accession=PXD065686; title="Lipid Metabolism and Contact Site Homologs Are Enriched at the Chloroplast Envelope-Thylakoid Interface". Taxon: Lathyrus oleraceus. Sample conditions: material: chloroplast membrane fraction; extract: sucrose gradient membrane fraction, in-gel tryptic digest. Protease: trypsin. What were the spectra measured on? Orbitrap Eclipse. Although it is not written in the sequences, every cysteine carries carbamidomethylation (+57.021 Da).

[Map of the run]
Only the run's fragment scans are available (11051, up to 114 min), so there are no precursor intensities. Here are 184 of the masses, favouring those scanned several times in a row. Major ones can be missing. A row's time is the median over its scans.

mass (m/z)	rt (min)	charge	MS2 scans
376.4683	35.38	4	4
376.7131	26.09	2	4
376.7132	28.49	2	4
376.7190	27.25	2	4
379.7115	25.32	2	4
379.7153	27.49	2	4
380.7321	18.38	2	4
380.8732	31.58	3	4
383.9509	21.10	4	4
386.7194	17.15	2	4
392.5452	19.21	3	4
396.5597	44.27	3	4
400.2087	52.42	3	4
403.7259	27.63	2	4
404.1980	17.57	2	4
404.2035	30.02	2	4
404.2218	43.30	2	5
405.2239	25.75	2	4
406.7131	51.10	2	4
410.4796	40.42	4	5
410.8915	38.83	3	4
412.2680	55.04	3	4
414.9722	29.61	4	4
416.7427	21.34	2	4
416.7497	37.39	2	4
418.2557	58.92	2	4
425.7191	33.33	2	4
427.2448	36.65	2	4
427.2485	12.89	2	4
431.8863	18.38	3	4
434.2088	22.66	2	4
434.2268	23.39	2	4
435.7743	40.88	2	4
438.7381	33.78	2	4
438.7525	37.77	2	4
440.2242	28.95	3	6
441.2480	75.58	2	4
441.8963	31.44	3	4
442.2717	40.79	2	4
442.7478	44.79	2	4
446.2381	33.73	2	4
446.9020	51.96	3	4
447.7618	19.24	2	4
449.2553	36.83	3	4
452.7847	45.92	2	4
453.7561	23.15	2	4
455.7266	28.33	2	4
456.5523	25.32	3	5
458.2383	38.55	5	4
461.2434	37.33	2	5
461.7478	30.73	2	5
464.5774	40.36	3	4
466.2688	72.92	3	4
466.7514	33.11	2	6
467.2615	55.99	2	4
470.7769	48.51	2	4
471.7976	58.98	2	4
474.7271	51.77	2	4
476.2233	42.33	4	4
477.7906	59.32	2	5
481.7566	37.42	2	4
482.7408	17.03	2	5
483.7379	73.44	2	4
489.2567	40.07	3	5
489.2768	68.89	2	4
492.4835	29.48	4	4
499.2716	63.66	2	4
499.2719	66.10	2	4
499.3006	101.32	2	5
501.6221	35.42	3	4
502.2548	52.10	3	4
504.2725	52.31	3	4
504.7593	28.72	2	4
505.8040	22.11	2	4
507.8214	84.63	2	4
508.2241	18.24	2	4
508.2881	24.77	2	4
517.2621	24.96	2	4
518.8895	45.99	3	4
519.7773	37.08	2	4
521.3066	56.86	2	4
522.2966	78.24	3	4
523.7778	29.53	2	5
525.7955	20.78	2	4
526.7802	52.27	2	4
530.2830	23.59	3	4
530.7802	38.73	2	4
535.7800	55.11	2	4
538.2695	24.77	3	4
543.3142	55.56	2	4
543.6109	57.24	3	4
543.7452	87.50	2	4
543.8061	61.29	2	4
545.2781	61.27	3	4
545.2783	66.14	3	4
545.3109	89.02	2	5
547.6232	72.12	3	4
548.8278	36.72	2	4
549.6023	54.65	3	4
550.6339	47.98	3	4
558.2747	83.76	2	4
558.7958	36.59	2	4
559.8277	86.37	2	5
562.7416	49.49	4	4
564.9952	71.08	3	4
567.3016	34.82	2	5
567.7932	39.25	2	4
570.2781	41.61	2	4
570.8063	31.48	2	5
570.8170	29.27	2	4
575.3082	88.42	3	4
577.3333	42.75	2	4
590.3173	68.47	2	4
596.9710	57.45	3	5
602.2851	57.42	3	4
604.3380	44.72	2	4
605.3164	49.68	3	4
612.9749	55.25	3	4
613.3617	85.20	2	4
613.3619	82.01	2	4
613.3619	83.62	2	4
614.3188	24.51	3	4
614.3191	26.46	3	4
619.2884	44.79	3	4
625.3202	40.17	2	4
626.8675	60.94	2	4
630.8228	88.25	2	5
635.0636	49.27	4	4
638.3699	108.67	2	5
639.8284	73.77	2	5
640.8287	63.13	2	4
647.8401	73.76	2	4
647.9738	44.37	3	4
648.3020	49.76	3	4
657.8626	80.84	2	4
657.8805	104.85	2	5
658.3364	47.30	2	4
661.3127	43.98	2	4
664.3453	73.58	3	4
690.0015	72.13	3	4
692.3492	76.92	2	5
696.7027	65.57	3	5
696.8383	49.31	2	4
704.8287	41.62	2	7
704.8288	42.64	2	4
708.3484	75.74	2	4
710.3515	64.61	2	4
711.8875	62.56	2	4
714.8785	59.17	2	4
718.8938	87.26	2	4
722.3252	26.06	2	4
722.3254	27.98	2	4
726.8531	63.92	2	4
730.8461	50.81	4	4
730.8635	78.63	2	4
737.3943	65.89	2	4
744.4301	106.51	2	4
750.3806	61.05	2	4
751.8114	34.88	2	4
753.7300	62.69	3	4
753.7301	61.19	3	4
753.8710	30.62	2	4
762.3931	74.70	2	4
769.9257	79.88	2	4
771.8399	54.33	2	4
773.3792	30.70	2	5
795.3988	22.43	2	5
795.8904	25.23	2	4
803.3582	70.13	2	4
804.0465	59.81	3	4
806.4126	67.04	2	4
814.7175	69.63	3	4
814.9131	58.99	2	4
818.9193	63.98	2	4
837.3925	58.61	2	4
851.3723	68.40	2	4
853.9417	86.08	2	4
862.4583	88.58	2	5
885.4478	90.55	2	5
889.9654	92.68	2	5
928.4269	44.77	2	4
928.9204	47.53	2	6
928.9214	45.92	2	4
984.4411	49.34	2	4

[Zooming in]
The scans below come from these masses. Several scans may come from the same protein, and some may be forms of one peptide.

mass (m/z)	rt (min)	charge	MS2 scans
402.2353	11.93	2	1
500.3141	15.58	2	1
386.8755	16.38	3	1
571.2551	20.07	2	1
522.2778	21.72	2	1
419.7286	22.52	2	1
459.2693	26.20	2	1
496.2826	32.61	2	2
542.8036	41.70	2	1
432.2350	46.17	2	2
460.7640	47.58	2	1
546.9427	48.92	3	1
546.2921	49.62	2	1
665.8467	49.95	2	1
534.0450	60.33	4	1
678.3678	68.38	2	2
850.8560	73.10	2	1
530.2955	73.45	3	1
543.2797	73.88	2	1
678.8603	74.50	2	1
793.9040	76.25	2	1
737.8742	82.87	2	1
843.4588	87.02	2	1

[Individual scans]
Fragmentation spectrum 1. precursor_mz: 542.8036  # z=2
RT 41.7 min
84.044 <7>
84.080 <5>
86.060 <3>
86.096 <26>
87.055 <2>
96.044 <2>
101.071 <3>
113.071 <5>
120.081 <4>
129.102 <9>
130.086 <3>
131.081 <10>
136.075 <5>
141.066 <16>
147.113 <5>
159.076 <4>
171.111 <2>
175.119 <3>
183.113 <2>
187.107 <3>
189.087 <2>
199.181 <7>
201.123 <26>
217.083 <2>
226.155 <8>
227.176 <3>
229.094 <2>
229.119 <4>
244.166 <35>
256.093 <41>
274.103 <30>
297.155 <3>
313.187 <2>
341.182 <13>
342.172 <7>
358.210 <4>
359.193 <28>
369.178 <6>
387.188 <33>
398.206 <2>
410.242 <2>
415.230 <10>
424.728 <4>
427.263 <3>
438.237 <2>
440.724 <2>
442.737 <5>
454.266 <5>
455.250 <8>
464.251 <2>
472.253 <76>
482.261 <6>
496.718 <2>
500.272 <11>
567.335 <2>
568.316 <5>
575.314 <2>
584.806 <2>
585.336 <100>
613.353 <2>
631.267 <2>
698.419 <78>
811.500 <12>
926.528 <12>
Fragment ions: y1 147.113; y2 244.166; y3 358.210; y4 415.230; y5 472.253; y6 585.336; y7 698.419; y8 811.500; y9 926.528; b2 159.076; b3 274.103; b4 387.188; b5 500.272; b6 613.353; y1-18 129.102; y1-17 130.086; y2-18 226.155; y3-17 341.182; y4-17 398.206; b2-18 141.066; b3-18 256.093; b4-18 369.178; b5-18 482.261; a2 131.081; a4 359.193; int. LG 171.111; int. TD-28 189.087; int. II-28 199.181; int. DI-28 201.123; int. TD 217.083; int. II 227.176; int. GGN 229.094; int. DI 229.119; K-17 immonium 84.080; L/I immonium 86.096; N immonium 87.055
Peptide call: GTDIILGGNPK (secure, 99%)

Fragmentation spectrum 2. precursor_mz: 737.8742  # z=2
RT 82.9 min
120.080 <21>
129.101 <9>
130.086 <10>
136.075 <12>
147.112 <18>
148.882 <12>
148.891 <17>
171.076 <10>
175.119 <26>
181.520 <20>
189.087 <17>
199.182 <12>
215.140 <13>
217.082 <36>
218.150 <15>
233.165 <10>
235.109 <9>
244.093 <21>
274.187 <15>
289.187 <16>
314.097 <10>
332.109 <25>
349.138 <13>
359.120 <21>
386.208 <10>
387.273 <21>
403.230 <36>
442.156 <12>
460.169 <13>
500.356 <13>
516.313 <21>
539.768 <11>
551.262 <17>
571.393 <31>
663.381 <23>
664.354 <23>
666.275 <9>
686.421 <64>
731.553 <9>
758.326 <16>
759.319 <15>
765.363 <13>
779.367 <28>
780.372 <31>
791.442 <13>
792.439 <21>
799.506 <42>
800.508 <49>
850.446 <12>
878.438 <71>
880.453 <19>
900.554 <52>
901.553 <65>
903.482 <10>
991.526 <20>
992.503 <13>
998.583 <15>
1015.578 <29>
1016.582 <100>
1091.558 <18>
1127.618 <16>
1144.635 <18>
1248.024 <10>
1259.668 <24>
Fragment ions: y1 175.119; y2 274.187; y3 387.273; y4 500.356; y5 571.393; y6 686.421; y7 799.506; y8 900.554; y9 1015.578; b2 217.082; b3 332.109; b4 460.169; b3-18 314.097; b4-18 442.156; a2 189.087; int. DDQ 359.120
Peptide call: TDDQDTLDALLVR (secure, 99%)

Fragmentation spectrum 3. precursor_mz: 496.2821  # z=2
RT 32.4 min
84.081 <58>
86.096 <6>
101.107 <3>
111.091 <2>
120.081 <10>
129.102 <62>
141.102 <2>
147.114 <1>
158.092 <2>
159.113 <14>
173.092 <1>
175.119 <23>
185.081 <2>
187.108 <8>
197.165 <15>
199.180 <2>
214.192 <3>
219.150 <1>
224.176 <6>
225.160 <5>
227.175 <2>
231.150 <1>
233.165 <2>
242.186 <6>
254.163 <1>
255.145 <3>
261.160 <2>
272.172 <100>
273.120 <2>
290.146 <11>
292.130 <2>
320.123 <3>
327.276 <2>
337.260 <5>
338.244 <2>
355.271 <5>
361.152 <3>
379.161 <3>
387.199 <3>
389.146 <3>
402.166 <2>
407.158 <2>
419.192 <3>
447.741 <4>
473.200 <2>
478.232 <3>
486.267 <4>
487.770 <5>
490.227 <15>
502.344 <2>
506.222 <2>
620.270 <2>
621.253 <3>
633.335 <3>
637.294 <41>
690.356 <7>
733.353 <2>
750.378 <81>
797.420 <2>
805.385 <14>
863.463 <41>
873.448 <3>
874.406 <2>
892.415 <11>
Fragment ions: y1 175.119; y2 290.146; y3 419.192; y4 490.227; y5 637.294; y6 750.378; y7 863.463; b2 242.186; b3 355.271; b4 502.344; y1-17 158.092; y2-17 273.120; y3-17 402.166; y4-17 473.200; y5-17 620.270; y6-17 733.353; b2-18 224.176; b2-17 225.160; b3-18 337.260; b3-17 338.244; a1 101.107; a2 214.192; a3 327.276; precursor-17^2 487.770; int. LL-28 199.180; int. LL 227.175; int. LF-28 233.165; int. LF 261.160; K-17 immonium 84.081; L/I immonium 86.096; F immonium 120.081
Peptide call: KLLFAEDR (secure, 99%)

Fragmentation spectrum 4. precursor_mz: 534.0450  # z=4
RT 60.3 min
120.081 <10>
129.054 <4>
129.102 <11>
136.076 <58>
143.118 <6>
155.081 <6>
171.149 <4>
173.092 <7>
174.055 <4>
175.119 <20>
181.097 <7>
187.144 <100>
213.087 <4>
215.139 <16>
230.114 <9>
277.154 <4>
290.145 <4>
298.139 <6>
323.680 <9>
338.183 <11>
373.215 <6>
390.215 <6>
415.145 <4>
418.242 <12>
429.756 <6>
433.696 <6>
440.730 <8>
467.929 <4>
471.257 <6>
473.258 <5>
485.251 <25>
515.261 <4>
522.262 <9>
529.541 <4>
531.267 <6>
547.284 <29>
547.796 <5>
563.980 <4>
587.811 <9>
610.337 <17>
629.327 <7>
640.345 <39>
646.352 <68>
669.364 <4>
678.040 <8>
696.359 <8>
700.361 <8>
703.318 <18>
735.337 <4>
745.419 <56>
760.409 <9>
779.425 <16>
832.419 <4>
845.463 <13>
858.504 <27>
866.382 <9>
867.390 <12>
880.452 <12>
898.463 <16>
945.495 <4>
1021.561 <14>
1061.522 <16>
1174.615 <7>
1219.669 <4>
Fragment ions: y1 175.119; y2 290.145; y3 418.242; y4 547.284; y5 646.352; y5^2 323.680; y6 745.419; y6^2 373.215; y7 858.504; y7^2 429.756; y8 1021.561; y10 1219.669; y10^2 610.337; y12^2 696.359; y13^2 760.409; y15^2 845.463; y15^3 563.980; y17^3 640.345; y18^3 678.040; b2 215.139; y5-17 629.327; b11-18^2 547.796; a2 187.144; precursor-18^4 529.541; int. DP 213.087; int. TQ 230.114; int. YL 277.154; Y immonium 136.076
Peptide call: TLTQGLKGDPTYLVVEKDR (secure, 99%)

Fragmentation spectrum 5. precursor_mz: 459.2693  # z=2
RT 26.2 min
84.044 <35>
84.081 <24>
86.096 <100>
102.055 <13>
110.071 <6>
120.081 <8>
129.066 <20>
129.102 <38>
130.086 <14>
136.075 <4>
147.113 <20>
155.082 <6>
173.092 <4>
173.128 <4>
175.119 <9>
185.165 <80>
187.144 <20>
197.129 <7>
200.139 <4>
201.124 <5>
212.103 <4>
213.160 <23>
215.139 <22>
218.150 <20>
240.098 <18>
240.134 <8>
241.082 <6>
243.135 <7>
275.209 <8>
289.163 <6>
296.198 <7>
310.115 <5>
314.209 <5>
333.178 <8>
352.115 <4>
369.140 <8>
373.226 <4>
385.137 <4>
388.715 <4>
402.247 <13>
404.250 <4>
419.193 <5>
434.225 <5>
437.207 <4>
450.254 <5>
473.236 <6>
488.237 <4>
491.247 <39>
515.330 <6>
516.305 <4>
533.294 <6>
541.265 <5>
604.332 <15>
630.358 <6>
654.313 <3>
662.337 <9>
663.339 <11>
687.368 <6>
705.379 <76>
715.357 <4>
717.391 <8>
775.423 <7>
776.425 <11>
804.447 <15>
Fragment ions: y1 147.113; y2 218.150; y3 333.178; y4 434.225; y5 491.247; y6 604.332; y7 705.379; y8 804.447; b2 213.160; b3 314.209; y1-18 129.102; y1-17 130.086; y2-18 200.139; y2-17 201.124; y5-18 473.236; y7-18 687.368; b3-18 296.198; a2 185.165; int. TI-28 187.144; int. TI-18 197.129; int. TI 215.139; K-17 immonium 84.081; L/I immonium 86.096
Peptide call: IVTIGTDAK (secure, 99%)
Probably mixed in: EQEIVLEEEKK, 3+, precursor 458.58. Ions: y2 275.209; y3 404.250; y4 533.294; y5 662.337; y6 775.423

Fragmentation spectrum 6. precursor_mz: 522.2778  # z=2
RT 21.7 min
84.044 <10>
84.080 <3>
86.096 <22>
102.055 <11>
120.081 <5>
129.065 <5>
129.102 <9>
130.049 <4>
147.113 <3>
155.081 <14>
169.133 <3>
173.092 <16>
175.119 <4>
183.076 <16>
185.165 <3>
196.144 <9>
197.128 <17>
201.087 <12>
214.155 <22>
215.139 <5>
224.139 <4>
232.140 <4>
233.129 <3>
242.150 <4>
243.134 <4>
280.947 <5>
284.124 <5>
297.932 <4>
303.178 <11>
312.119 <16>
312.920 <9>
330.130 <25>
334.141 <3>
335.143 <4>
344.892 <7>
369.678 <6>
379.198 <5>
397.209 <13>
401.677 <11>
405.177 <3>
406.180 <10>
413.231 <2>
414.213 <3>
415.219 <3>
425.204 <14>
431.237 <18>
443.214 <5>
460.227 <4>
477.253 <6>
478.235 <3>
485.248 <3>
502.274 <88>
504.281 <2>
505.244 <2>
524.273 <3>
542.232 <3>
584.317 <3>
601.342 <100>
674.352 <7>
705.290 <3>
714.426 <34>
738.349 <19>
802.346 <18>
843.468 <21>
Fragment ions: y1 175.119; y2 232.140; y3 303.178; y4 431.237; y5 502.274; y6 601.342; y7 714.426; y8 843.468; b2 201.087; b3 330.130; b4 443.214; y4-17 414.213; y5-17 485.248; y6-17 584.317; y8-18^2 413.231; b2-18 183.076; b3-18 312.119; b4-18 425.204; b5-18 524.273; a1 102.055; a2 173.092; a4 415.219; int. AG 129.065; int. EI-28 215.139; int. EI 243.134; E-18 immonium 84.044; L/I immonium 86.096
Peptide call: EAEIVAQAGR (secure, 99%)

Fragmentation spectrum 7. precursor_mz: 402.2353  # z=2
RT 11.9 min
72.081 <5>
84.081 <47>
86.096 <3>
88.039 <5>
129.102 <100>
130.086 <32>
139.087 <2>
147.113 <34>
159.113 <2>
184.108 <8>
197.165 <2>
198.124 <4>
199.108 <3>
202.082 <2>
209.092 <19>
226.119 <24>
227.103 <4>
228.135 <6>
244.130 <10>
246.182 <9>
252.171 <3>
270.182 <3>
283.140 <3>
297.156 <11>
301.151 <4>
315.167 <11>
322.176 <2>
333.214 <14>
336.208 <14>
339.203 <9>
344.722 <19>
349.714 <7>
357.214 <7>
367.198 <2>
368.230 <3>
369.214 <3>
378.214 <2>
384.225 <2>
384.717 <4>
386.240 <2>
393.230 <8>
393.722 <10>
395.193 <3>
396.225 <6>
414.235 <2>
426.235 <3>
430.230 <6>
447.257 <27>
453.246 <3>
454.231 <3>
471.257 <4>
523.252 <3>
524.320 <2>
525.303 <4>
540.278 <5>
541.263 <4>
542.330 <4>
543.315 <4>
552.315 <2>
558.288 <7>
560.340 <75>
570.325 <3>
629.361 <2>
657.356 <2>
Fragment ions: y1 147.113; y2 246.182; y3 333.214; y4 447.257; y5 560.340; y6^2 344.722; b2 244.130; b3 357.214; b4 471.257; b5 558.288; b6 657.356; y1-18 129.102; y1-17 130.086; y4-17 430.230; y5-18 542.330; y5-17 543.315; y6-17^2 336.208; b2-18 226.119; b2-17 227.103; b3-18 339.203; b4-18 453.246; b4-17 454.231; b5-18 540.278; b5-17 541.263; a1 88.039; a6 629.361; precursor-18^2 393.230; precursor-17^2 393.722; int. NS 202.082; int. LN 228.135; int. NSV-18 283.140; int. LNS-18 297.156; int. NSV 301.151; int. LNS 315.167; int. LNSV 414.235; V immonium 72.081; K-17 immonium 84.081; L/I immonium 86.096
Peptide call: DKLNSVK (secure, 99%)

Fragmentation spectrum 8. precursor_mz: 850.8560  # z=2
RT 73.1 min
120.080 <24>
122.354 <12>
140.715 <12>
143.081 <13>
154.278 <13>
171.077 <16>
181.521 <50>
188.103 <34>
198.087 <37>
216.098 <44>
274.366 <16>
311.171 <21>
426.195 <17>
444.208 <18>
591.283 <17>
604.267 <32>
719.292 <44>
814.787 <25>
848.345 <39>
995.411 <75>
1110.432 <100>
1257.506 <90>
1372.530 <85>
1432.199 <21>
Fragment ions: y5 604.267; y6 719.292; y7 848.345; y8 995.411; y9 1110.432; y10 1257.506; y11 1372.530; b2 216.098; b4 444.208; b5 591.283; b2-18 198.087; b3-18 311.171; b4-18 426.195; a2 188.103; F immonium 120.080
Peptide call: NTLDFDFEDENEGR (secure, 99%)

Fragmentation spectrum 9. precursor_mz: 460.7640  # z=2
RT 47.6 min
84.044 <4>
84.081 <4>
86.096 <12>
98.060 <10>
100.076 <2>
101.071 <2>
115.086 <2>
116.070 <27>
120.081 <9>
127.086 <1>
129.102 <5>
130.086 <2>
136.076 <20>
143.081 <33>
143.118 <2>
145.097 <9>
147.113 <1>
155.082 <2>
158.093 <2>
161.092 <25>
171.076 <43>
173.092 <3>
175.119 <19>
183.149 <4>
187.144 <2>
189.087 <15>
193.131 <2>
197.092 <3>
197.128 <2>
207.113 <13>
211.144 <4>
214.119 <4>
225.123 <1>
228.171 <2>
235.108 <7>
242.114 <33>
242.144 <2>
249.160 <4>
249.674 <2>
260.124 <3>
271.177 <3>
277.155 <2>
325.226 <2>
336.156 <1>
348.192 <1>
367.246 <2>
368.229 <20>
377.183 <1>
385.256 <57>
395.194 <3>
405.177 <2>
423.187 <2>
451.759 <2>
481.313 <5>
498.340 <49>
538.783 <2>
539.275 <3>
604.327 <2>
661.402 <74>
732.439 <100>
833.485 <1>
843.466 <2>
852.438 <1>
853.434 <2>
Fragment ions: y1 175.119; y3 385.256; y4 498.340; y4^2 249.674; y5 661.402; y6 732.439; y7 833.485; b2 189.087; b3 260.124; b4 423.187; y1-17 158.093; y2-17 271.177; y3-18 367.246; y3-17 368.229; y4-17 481.313; b2-18 171.076; b3-18 242.114; b4-18 405.177; a2 161.092; a4 395.194; precursor-18^2 451.759; int. TA-28 145.097; int. TA-18 155.082; int. TA 173.092; int. LP-28 183.149; int. AY-28 207.113; int. LP 211.144; int. AY 235.108; int. YL-28 249.160; int. YL 277.155; int. TAY 336.156; int. AYL 348.192; L/I immonium 86.096; Y immonium 136.076
Peptide call: STAYLPLR (secure, 99%)

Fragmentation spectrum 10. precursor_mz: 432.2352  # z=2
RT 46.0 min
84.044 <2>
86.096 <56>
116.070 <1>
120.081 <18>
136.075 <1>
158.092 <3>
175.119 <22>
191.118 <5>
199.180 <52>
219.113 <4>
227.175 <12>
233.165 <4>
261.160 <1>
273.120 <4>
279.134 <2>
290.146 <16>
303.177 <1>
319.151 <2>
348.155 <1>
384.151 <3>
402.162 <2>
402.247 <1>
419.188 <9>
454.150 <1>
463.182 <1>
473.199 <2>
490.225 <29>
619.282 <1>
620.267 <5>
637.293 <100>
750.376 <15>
Relative to scan 3, the neutral mass is about 128.09 Da lighter. Shared peaks include that scan's y1, y2, y3, y4, y5 and y6. Moved by the same mass: scan 3's b3 to 227.175 (b2 here).
Fragment ions: y1 175.119; y2 290.146; y3 419.188; y4 490.225; y5 637.293; y5^2 319.151; y6 750.376; b2 227.175; y1-17 158.092; y2-17 273.120; y3-17 402.162; y4-17 473.199; y5-18 619.282; y5-17 620.267; a2 199.180; int. FA-28 191.118; int. FA 219.113; int. LF-28 233.165; int. LF 261.160; int. FAE 348.155; int. FAED 463.182; E-18 immonium 84.044; L/I immonium 86.096; F immonium 120.081
Peptide call: LLFAEDR (secure, 99%)

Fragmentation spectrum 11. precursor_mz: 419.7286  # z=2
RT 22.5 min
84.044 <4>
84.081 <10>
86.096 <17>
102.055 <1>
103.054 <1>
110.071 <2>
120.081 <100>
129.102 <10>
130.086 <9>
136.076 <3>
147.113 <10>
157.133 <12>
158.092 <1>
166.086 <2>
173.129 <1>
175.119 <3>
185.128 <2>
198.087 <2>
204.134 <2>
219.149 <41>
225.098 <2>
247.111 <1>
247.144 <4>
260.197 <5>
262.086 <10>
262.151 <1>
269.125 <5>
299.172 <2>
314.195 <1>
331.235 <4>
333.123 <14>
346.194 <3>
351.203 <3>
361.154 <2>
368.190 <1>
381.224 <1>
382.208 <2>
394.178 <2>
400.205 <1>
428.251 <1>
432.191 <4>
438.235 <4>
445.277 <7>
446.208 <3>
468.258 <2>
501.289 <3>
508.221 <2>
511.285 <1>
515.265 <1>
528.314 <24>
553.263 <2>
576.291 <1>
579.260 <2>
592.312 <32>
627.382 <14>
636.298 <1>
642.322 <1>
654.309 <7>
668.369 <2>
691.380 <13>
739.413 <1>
Fragment ions: y1 147.113; y2 260.197; y3 331.235; y4 445.277; y5 592.312; y6 691.380; y6^2 346.194; b2 247.144; b3 394.178; b4 508.221; b5 579.260; y1-18 129.102; y1-17 130.086; y4-17 428.251; y5-64 528.314; y6-64 627.382; y6-64^2 314.195; a2 219.149; int. AL-28 157.133; int. AL 185.128; int. VM[Oxidation] 247.111; int. M[Oxidation]N 262.086; int. NAL 299.172; int. M[Oxidation]NA 333.123; int. VM[Oxidation]N 361.154; int. VM[Oxidation]NA 432.191; int. M[Oxidation]NAL 446.208; K-17 immonium 84.081; L/I immonium 86.096; F immonium 120.081
Peptide call: FVM[Oxidation]NALK (secure, 99%)

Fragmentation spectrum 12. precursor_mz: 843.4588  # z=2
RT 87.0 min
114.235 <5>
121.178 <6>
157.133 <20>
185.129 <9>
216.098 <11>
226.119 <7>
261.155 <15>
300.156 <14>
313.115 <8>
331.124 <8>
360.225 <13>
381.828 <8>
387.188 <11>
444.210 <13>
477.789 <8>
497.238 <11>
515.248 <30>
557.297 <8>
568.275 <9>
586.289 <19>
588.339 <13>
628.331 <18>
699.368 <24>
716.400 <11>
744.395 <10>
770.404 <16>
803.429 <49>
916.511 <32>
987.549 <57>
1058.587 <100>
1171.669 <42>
Fragment ions: y2 261.155; y3 360.225; y5 588.339; y6 716.400; y7 803.429; y8 916.511; y9 987.549; y10 1058.587; y11 1171.669; b2 185.129; b3 300.156; b4 387.188; b5 515.248; b6 628.331; b7 699.368; b8 770.404; b5-18 497.238; a2 157.133; int. SQ 216.098; int. DSQ-18 313.115; int. DSQ 331.124; int. LDSQ 444.210
Peptide call: ALDSQIAALSQDIVNK (secure, 99%)

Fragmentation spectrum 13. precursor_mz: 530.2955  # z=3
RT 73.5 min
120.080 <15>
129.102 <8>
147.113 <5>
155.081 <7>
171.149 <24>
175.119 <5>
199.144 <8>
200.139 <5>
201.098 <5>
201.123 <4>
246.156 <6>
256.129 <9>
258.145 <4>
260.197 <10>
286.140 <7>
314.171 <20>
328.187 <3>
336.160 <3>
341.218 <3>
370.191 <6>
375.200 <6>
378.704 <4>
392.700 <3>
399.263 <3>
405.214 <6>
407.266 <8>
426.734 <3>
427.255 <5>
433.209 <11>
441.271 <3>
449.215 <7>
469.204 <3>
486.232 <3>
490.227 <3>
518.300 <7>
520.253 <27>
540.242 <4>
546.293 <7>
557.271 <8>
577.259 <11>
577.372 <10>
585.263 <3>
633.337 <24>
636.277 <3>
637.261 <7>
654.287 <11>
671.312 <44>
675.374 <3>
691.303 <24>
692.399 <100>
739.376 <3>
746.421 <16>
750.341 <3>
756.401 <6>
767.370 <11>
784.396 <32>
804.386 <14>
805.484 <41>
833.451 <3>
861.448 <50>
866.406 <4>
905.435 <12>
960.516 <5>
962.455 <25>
Fragment ions: -
Peptide call: none found

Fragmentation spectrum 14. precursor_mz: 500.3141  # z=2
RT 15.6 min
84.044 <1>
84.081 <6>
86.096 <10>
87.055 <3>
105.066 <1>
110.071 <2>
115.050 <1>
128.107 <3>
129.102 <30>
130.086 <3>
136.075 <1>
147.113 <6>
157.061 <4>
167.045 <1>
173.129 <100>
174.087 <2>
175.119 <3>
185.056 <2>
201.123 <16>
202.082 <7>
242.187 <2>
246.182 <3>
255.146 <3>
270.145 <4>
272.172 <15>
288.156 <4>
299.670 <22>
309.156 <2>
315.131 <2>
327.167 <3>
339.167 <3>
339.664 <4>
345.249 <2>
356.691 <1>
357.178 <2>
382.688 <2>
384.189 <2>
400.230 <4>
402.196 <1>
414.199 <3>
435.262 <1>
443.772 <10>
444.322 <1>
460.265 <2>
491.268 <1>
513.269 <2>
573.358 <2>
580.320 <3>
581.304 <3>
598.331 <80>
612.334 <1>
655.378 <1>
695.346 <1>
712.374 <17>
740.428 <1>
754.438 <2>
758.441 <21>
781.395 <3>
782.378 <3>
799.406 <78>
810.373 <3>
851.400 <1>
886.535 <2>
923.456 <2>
Fragment ions: y1 147.113; y2 246.182; y3 345.249; y4 444.322; y5 573.358; y7 758.441; y8 886.535; y8^2 443.772; b2 242.187; b6 655.378; y1-18 129.102; y1-17 130.086; y7-18 740.428; y8-17^2 435.262; b5-17^2 270.145; E-18 immonium 84.044; K-17 immonium 84.081; L/I immonium 86.096
Peptide call: LKGQEVVVK (probable, 90%)

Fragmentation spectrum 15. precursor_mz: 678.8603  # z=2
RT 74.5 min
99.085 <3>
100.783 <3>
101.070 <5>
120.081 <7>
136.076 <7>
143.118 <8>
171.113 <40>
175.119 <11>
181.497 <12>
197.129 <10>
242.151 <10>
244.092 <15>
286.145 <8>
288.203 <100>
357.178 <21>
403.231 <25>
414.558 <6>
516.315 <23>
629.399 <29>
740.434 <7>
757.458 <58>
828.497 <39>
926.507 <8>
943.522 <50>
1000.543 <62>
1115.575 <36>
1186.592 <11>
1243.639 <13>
Fragment ions: y1 175.119; y2 288.203; y3 403.231; y4 516.315; y5 629.399; y6 757.458; y7 828.497; y8 943.522; y9 1000.543; y10 1115.575; y12 1243.639; b2 171.113; b3 242.151; b4 357.178; y6-17 740.434; a2 143.118; int. GAD 244.092; Q immonium 101.070
Peptide call: LGADGN[Deamidated]AQLLDIR (secure, 99%)

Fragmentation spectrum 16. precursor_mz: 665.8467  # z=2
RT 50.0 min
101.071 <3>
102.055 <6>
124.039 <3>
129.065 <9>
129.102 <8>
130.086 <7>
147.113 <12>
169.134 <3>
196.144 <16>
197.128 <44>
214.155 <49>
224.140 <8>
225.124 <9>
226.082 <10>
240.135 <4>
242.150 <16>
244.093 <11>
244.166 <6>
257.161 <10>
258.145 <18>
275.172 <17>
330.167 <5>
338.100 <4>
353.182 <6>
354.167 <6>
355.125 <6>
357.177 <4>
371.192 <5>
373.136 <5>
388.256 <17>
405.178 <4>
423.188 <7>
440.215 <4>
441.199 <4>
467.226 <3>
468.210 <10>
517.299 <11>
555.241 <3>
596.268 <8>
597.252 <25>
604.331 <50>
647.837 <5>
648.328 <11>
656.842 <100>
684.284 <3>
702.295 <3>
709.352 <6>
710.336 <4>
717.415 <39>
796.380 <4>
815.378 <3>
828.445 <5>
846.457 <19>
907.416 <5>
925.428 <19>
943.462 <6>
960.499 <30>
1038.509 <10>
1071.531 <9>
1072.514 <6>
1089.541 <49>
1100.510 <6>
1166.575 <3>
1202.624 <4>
Fragment ions: y1 147.113; y2 275.172; y3 388.256; y4 517.299; y5 604.331; y6 717.415; y7 846.457; y8 960.499; y9 1089.541; y10 1202.624; b2 242.150; b3 371.192; y1-18 129.102; y1-17 130.086; y2-18 257.161; y2-17 258.145; y7-18 828.445; y9-18 1071.531; y9-17 1072.514; b2-18 224.140; b2-17 225.124; b3-18 353.182; b3-17 354.167; b4-18 467.226; b4-17 468.210; b5-18 596.268; b5-17 597.252; b6-18 709.352; b6-17 710.336; b7-18 796.380; b8-18 925.428; b9-18 1038.509; b10-18 1166.575; a1 101.071; a2 214.155; precursor-18^2 656.842; int. EN-18 226.082; int. EN 244.093; int. ELS 330.167; int. ENE-18 355.125; int. IEN 357.177; int. ENE 373.136; E immonium 102.055
Peptide call: QIENELSEIQK (secure, 99%)

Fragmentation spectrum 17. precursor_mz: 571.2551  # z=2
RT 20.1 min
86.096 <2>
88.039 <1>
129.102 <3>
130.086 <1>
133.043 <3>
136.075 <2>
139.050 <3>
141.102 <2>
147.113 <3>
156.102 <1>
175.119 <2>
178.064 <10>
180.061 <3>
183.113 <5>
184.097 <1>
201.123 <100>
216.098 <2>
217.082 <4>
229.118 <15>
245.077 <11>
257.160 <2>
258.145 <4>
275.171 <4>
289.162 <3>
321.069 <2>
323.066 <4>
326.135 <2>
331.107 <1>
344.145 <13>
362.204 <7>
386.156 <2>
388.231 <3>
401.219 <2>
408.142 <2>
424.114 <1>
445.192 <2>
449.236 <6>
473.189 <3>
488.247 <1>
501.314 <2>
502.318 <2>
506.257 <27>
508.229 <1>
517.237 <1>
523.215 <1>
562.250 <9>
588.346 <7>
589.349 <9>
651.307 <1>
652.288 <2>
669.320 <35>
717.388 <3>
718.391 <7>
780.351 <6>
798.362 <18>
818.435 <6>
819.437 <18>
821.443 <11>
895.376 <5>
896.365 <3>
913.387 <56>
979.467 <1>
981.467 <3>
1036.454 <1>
Fragment ions: y1 147.113; y2 275.171; y3 362.204; y4 449.236; y5 506.257; y6 669.320; y7 798.362; y8 913.387; b2 229.118; b3 344.145; b4 473.189; y1-18 129.102; y1-17 130.086; y2-18 257.160; y2-17 258.145; y5-18 488.247; y6-18 651.307; y6-17 652.288; y7-18 780.351; y8-18 895.376; y8-17 896.365; b3-18 326.135; a1 88.039; a2 201.123; a4 445.192; precursor-18^2 562.250; int. SQ 216.098; int. DE-28 217.082; int. DE 245.077; int. DEY 408.142; L/I immonium 86.096; Y immonium 136.075
Peptide call: DLDEYGSSQK (secure, 99%)
Probably mixed in: CCTESLVNR, 2+, precursor 569.75. Ions: y1 175.119; y2 289.162; b2 321.069; y3 388.231; y4 501.314; y5 588.346; y6 717.388; y7 818.435

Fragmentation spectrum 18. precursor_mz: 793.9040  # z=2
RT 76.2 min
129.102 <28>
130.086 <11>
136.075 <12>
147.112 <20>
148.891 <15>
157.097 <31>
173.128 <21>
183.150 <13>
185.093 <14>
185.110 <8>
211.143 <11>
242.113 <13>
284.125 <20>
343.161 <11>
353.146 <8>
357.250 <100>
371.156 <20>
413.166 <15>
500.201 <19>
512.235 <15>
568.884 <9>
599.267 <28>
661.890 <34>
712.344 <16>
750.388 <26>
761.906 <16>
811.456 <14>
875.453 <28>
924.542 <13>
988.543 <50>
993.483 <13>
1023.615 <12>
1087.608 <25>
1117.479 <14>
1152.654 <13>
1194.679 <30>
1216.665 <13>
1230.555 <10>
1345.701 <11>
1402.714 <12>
Fragment ions: y1 147.112; y3 357.250; y7 875.453; y8 988.543; y9 1087.608; y10 1216.665; y11 1345.701; y12 1402.714; y13^2 750.388; b2 185.093; b3 242.113; b4 371.156; b5 500.201; b6 599.267; b7 712.344; b10 1117.479; b11 1230.555; y1-18 129.102; y1-17 130.086; y7-64 811.456; y8-64 924.542; y9-64 1023.615; y10-64 1152.654; b4-18 353.146; a2 157.097; a4 343.161; precursor-64^2 761.906; int. IP-28 183.150; int. IP 211.143; int. PGE 284.125; int. PGEE 413.166; int. PGEEV 512.235
Peptide call: SPGEEVIEM[Oxidation]EIPLK (secure, 99%)

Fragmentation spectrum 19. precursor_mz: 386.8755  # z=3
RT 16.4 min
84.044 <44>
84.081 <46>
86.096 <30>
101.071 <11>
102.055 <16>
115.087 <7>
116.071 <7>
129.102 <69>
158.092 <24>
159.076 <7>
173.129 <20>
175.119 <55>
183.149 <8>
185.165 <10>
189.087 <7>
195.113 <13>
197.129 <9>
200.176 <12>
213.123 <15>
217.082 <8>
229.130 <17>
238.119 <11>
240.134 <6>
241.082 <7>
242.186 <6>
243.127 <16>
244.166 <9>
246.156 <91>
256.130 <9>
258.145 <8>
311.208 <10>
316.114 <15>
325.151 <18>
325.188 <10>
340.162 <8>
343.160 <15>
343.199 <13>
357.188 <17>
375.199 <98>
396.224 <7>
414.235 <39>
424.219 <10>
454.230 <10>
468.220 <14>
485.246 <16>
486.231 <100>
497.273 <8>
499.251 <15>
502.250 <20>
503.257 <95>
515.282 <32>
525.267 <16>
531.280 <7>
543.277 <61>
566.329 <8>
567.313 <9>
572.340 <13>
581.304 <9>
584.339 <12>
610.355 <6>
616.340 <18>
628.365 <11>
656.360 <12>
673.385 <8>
Fragment ions: y1 175.119; y2 246.156; y3 375.199; y4 503.257; y5 616.340; b3 343.199; b4 414.235; b5 543.277; b6 656.360; y1-17 158.092; y2-17 229.130; y3-18 357.188; y4-18 485.246; y4-17 486.231; y4-18^2 243.127; b3-18 325.188; b4-18 396.224; b5-18 525.267; a2 200.176; a5 515.282; a6 628.365; int. DAE 316.114; E-18 immonium 84.044; K-17 immonium 84.081; L/I immonium 86.096; Q immonium 101.071; E immonium 102.055
Peptide call: KVDAELQEAR (secure, 99%)

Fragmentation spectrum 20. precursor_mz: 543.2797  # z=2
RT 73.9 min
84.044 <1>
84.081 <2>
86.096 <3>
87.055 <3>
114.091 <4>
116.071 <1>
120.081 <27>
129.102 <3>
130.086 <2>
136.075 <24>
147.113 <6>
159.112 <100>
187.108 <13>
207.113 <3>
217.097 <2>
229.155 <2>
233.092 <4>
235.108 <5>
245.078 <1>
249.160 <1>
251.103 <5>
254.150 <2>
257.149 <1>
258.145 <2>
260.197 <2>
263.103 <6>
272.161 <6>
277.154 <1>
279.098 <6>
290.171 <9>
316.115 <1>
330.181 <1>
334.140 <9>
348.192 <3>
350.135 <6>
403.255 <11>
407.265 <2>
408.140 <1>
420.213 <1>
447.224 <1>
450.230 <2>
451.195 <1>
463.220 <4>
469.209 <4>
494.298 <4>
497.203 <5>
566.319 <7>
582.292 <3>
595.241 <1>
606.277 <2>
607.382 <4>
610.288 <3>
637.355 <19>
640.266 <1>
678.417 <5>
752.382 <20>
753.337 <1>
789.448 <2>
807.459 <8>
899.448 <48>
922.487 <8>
Fragment ions: y1 147.113; y2 260.197; y3 407.265; y4 494.298; y5 607.382; y6 678.417; y7 807.459; y8 922.487; b2 279.098; b3 408.140; y1-18 129.102; y1-17 130.086; y7-18 789.448; a2 251.103; int. ALS-18 254.150; int. ALS 272.161; int. DEA 316.115; int. LSF-18 330.181; int. LSF 348.192; E-18 immonium 84.044; K-17 immonium 84.081; L/I immonium 86.096; F immonium 120.081; Y immonium 136.075
Peptide call: YDEALSFLK (secure, 99%)

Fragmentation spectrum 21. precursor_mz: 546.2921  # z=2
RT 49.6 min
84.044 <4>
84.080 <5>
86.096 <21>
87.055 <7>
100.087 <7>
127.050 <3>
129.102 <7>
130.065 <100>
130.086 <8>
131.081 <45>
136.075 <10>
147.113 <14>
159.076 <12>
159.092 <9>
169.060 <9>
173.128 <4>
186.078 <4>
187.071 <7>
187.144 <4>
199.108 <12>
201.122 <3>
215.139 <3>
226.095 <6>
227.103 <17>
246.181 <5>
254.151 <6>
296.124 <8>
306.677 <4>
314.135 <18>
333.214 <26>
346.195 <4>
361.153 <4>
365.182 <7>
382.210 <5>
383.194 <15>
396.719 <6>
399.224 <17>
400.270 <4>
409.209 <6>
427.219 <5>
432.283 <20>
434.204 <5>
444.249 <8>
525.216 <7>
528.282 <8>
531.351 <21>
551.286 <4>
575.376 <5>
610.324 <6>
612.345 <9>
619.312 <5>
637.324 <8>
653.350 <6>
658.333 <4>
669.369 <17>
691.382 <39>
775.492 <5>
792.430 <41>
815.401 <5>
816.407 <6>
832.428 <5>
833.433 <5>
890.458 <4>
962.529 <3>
Fragment ions: y1 147.113; y2 246.181; y3 333.214; y4 432.283; y5 531.351; y6 691.382; y6^2 346.195; y7 792.430; y7^2 396.719; y9 962.529; b2 187.071; y1-18 129.102; y1-17 130.086; b2-18 169.060; b4-18 383.194; a2 159.076; int. TCV 361.153; E-18 immonium 84.044; K-17 immonium 84.080; L/I immonium 86.096
Peptide call: EGLTCVVSVK (secure, 99%)

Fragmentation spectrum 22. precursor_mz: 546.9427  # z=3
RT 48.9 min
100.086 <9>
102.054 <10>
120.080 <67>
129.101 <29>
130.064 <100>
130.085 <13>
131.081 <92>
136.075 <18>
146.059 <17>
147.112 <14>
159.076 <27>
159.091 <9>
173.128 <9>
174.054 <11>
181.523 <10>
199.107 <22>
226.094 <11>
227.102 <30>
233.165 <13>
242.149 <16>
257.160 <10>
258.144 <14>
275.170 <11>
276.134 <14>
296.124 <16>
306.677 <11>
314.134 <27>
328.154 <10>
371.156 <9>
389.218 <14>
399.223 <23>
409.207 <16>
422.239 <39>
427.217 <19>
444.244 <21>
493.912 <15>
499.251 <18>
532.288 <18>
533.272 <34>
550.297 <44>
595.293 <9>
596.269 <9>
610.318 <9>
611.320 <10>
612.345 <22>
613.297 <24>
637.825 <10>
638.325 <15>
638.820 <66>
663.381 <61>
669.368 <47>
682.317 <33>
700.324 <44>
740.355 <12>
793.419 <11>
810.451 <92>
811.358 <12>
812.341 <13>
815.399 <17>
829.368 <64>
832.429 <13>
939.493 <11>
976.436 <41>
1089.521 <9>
Fragment ions: y1 147.112; y2 275.170; y3 422.239; y4 550.297; y5 663.381; y6 810.451; y7 939.493; b5 499.251; b6 613.297; b7 700.324; b8 829.368; b9 976.436; b10 1089.521; y1-18 129.101; y1-17 130.085; y2-18 257.160; y2-17 258.144; y4-18 532.288; y4-17 533.272; y6-17 793.419; b6-17 596.269; b7-18 682.317; b8-18 811.358; b8-17 812.341; int. GT-28 131.081; int. GT 159.076; int. LQ 242.149; int. QF 276.134; int. PGTD 371.156; int. FLQ 389.218; E immonium 102.054; F immonium 120.080
Peptide call: KPGTDNSEFLQFQK (secure, 99%)

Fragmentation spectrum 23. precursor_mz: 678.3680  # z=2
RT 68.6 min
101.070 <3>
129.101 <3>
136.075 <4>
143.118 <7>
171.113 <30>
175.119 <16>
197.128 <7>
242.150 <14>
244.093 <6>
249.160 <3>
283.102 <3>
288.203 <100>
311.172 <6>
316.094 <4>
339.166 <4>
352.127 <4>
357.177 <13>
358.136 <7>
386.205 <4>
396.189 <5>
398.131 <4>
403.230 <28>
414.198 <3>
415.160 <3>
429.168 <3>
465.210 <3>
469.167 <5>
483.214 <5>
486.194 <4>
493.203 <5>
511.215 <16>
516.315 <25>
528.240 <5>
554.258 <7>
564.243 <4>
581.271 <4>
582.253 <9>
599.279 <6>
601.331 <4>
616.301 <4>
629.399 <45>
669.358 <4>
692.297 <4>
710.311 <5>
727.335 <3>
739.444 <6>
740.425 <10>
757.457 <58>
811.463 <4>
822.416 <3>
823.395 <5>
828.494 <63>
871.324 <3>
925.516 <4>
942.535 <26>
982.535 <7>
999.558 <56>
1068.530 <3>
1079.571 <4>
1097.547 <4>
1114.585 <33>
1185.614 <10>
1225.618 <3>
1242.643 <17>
Relative to scan 15, the neutral mass is about 0.98 Da lighter. Shared peaks include scan 15's b4, y1, y2, y3, y4, y5, y6 and y7. Shifted by that mass: that scan's y8 to 942.535, y9 to 999.558, y10 to 1114.585, y12 to 1242.643.
Fragment ions: y1 175.119; y2 288.203; y3 403.230; y4 516.315; y5 629.399; y6 757.457; y7 828.494; y8 942.535; y9 999.558; y10 1114.585; y11 1185.614; y12 1242.643; b2 171.113; b3 242.150; b4 357.177; b5 414.198; b6 528.240; b7 599.279; b8 727.335; b11 1068.530; y3-17 386.205; y6-18 739.444; y6-17 740.425; y7-17 811.463; y8-17 925.516; y9-17 982.535; y12-17 1225.618; b4-18 339.166; b5-18 396.189; b6-17 511.215; b7-18 581.271; b7-17 582.253; b8-17 710.311; b9-18 822.416; b9-17 823.395; a2 143.118; precursor-18^2 669.358; int. GAD 244.093; int. ADGN 358.136; Q immonium 101.070
Peptide call: LGADGNAQLLDIR (secure, 99%)

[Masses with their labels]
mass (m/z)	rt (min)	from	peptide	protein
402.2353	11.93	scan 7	DKLNSVK	ATP synthase subunit b', chloroplastic (A0A9D5B718)
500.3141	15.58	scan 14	LKGQEVVVK	Protein ACTIVITY OF BC1 COMPLEX KINASE 8 (A0A9D4WR81)
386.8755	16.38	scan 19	KVDAELQEAR	ATP synthase subunit b', chloroplastic (A0A9D5B718)
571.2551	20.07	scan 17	DLDEYGSSQK	ycf1
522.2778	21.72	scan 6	EAEIVAQAGR	Protein translocase subunit SecA (A0A9D5AFF7)
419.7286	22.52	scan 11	FVM[Oxidation]NALK	Protein translocase subunit SecA (A0A9D5AFF7)
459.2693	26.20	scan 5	IVTIGTDAK	GDCSP
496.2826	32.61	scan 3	KLLFAEDR	Rhodanese-like domain-containing protein 4 (A0A9D5ARR1)
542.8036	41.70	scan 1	GTDIILGGNPK	Protein translocase subunit SecA (A0A9D5AFF7)
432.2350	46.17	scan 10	LLFAEDR	Rhodanese-like domain-containing protein 4 (A0A9D5ARR1)
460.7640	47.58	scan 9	STAYLPLR	Small ribosomal subunit protein bS1c (A0A9D5BN94)
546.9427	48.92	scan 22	KPGTDNSEFLQFQK	ycf1
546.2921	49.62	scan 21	EGLTCVVSVK	DNA gyrase subunit B (A0A9D4XYK5)
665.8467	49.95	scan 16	QIENELSEIQK	ycf1
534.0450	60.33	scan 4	TLTQGLKGDPTYLVVEKDR	petC
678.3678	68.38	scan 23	LGADGNAQLLDIR	Rhodanese-like domain-containing protein 4 (A0A9D5ARR1)
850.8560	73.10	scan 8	NTLDFDFEDENEGR	Protein LOW PSII ACCUMULATION 3 (A0A9D4W0I5)
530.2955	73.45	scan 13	unknown	-
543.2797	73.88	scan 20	YDEALSFLK	Uncharacterized protein (A0A9D4WB09)
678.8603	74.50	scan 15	LGADGN[Deamidated]AQLLDIR	Rhodanese-like domain-containing protein 4 (A0A9D5ARR1)
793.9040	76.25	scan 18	SPGEEVIEM[Oxidation]EIPLK	Small ribosomal subunit protein bS1c (A0A9D5BN94)
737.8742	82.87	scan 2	TDDQDTLDALLVR	Uncharacterized protein (A0A9D4VZG8)
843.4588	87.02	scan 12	ALDSQIAALSQDIVNK	ATP synthase subunit b', chloroplastic (A0A9D5B718)

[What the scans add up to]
- Scans 1, 6 and 11: 3 peptides of Protein translocase subunit SecA (KIW84_052581, A0A9D5AFF7). These scans cover residues 400-406, 580-589 and 603-613 of its 1099 residues.
- Scans 3, 10, 15 and 23: 3 peptides of Rhodanese-like domain-containing protein 4 (KIW84_045442, A0A9D5ARR1). These scans cover residues 149-161 and 322-329 of its 492 residues.
- Scans 7, 12 and 19: 3 peptides of ATP synthase subunit b', chloroplastic (KIW84_020201, A0A9D5B718). These scans cover residues 171-177, 226-235 and 248-263 of its 268 residues.
- Scans 9 and 18: 2 peptides of Small ribosomal subunit protein bS1c (KIW84_014467, A0A9D5BN94). These scans cover residues 116-123 and 216-229 of its 407 residues.
- Scans 16, 17 and 22: 3 peptides of Protein TIC 214 (ycf1, A0A0F6NG81). These scans cover residues 739-752, 968-978 and 1273-1282 of its 1720 residues.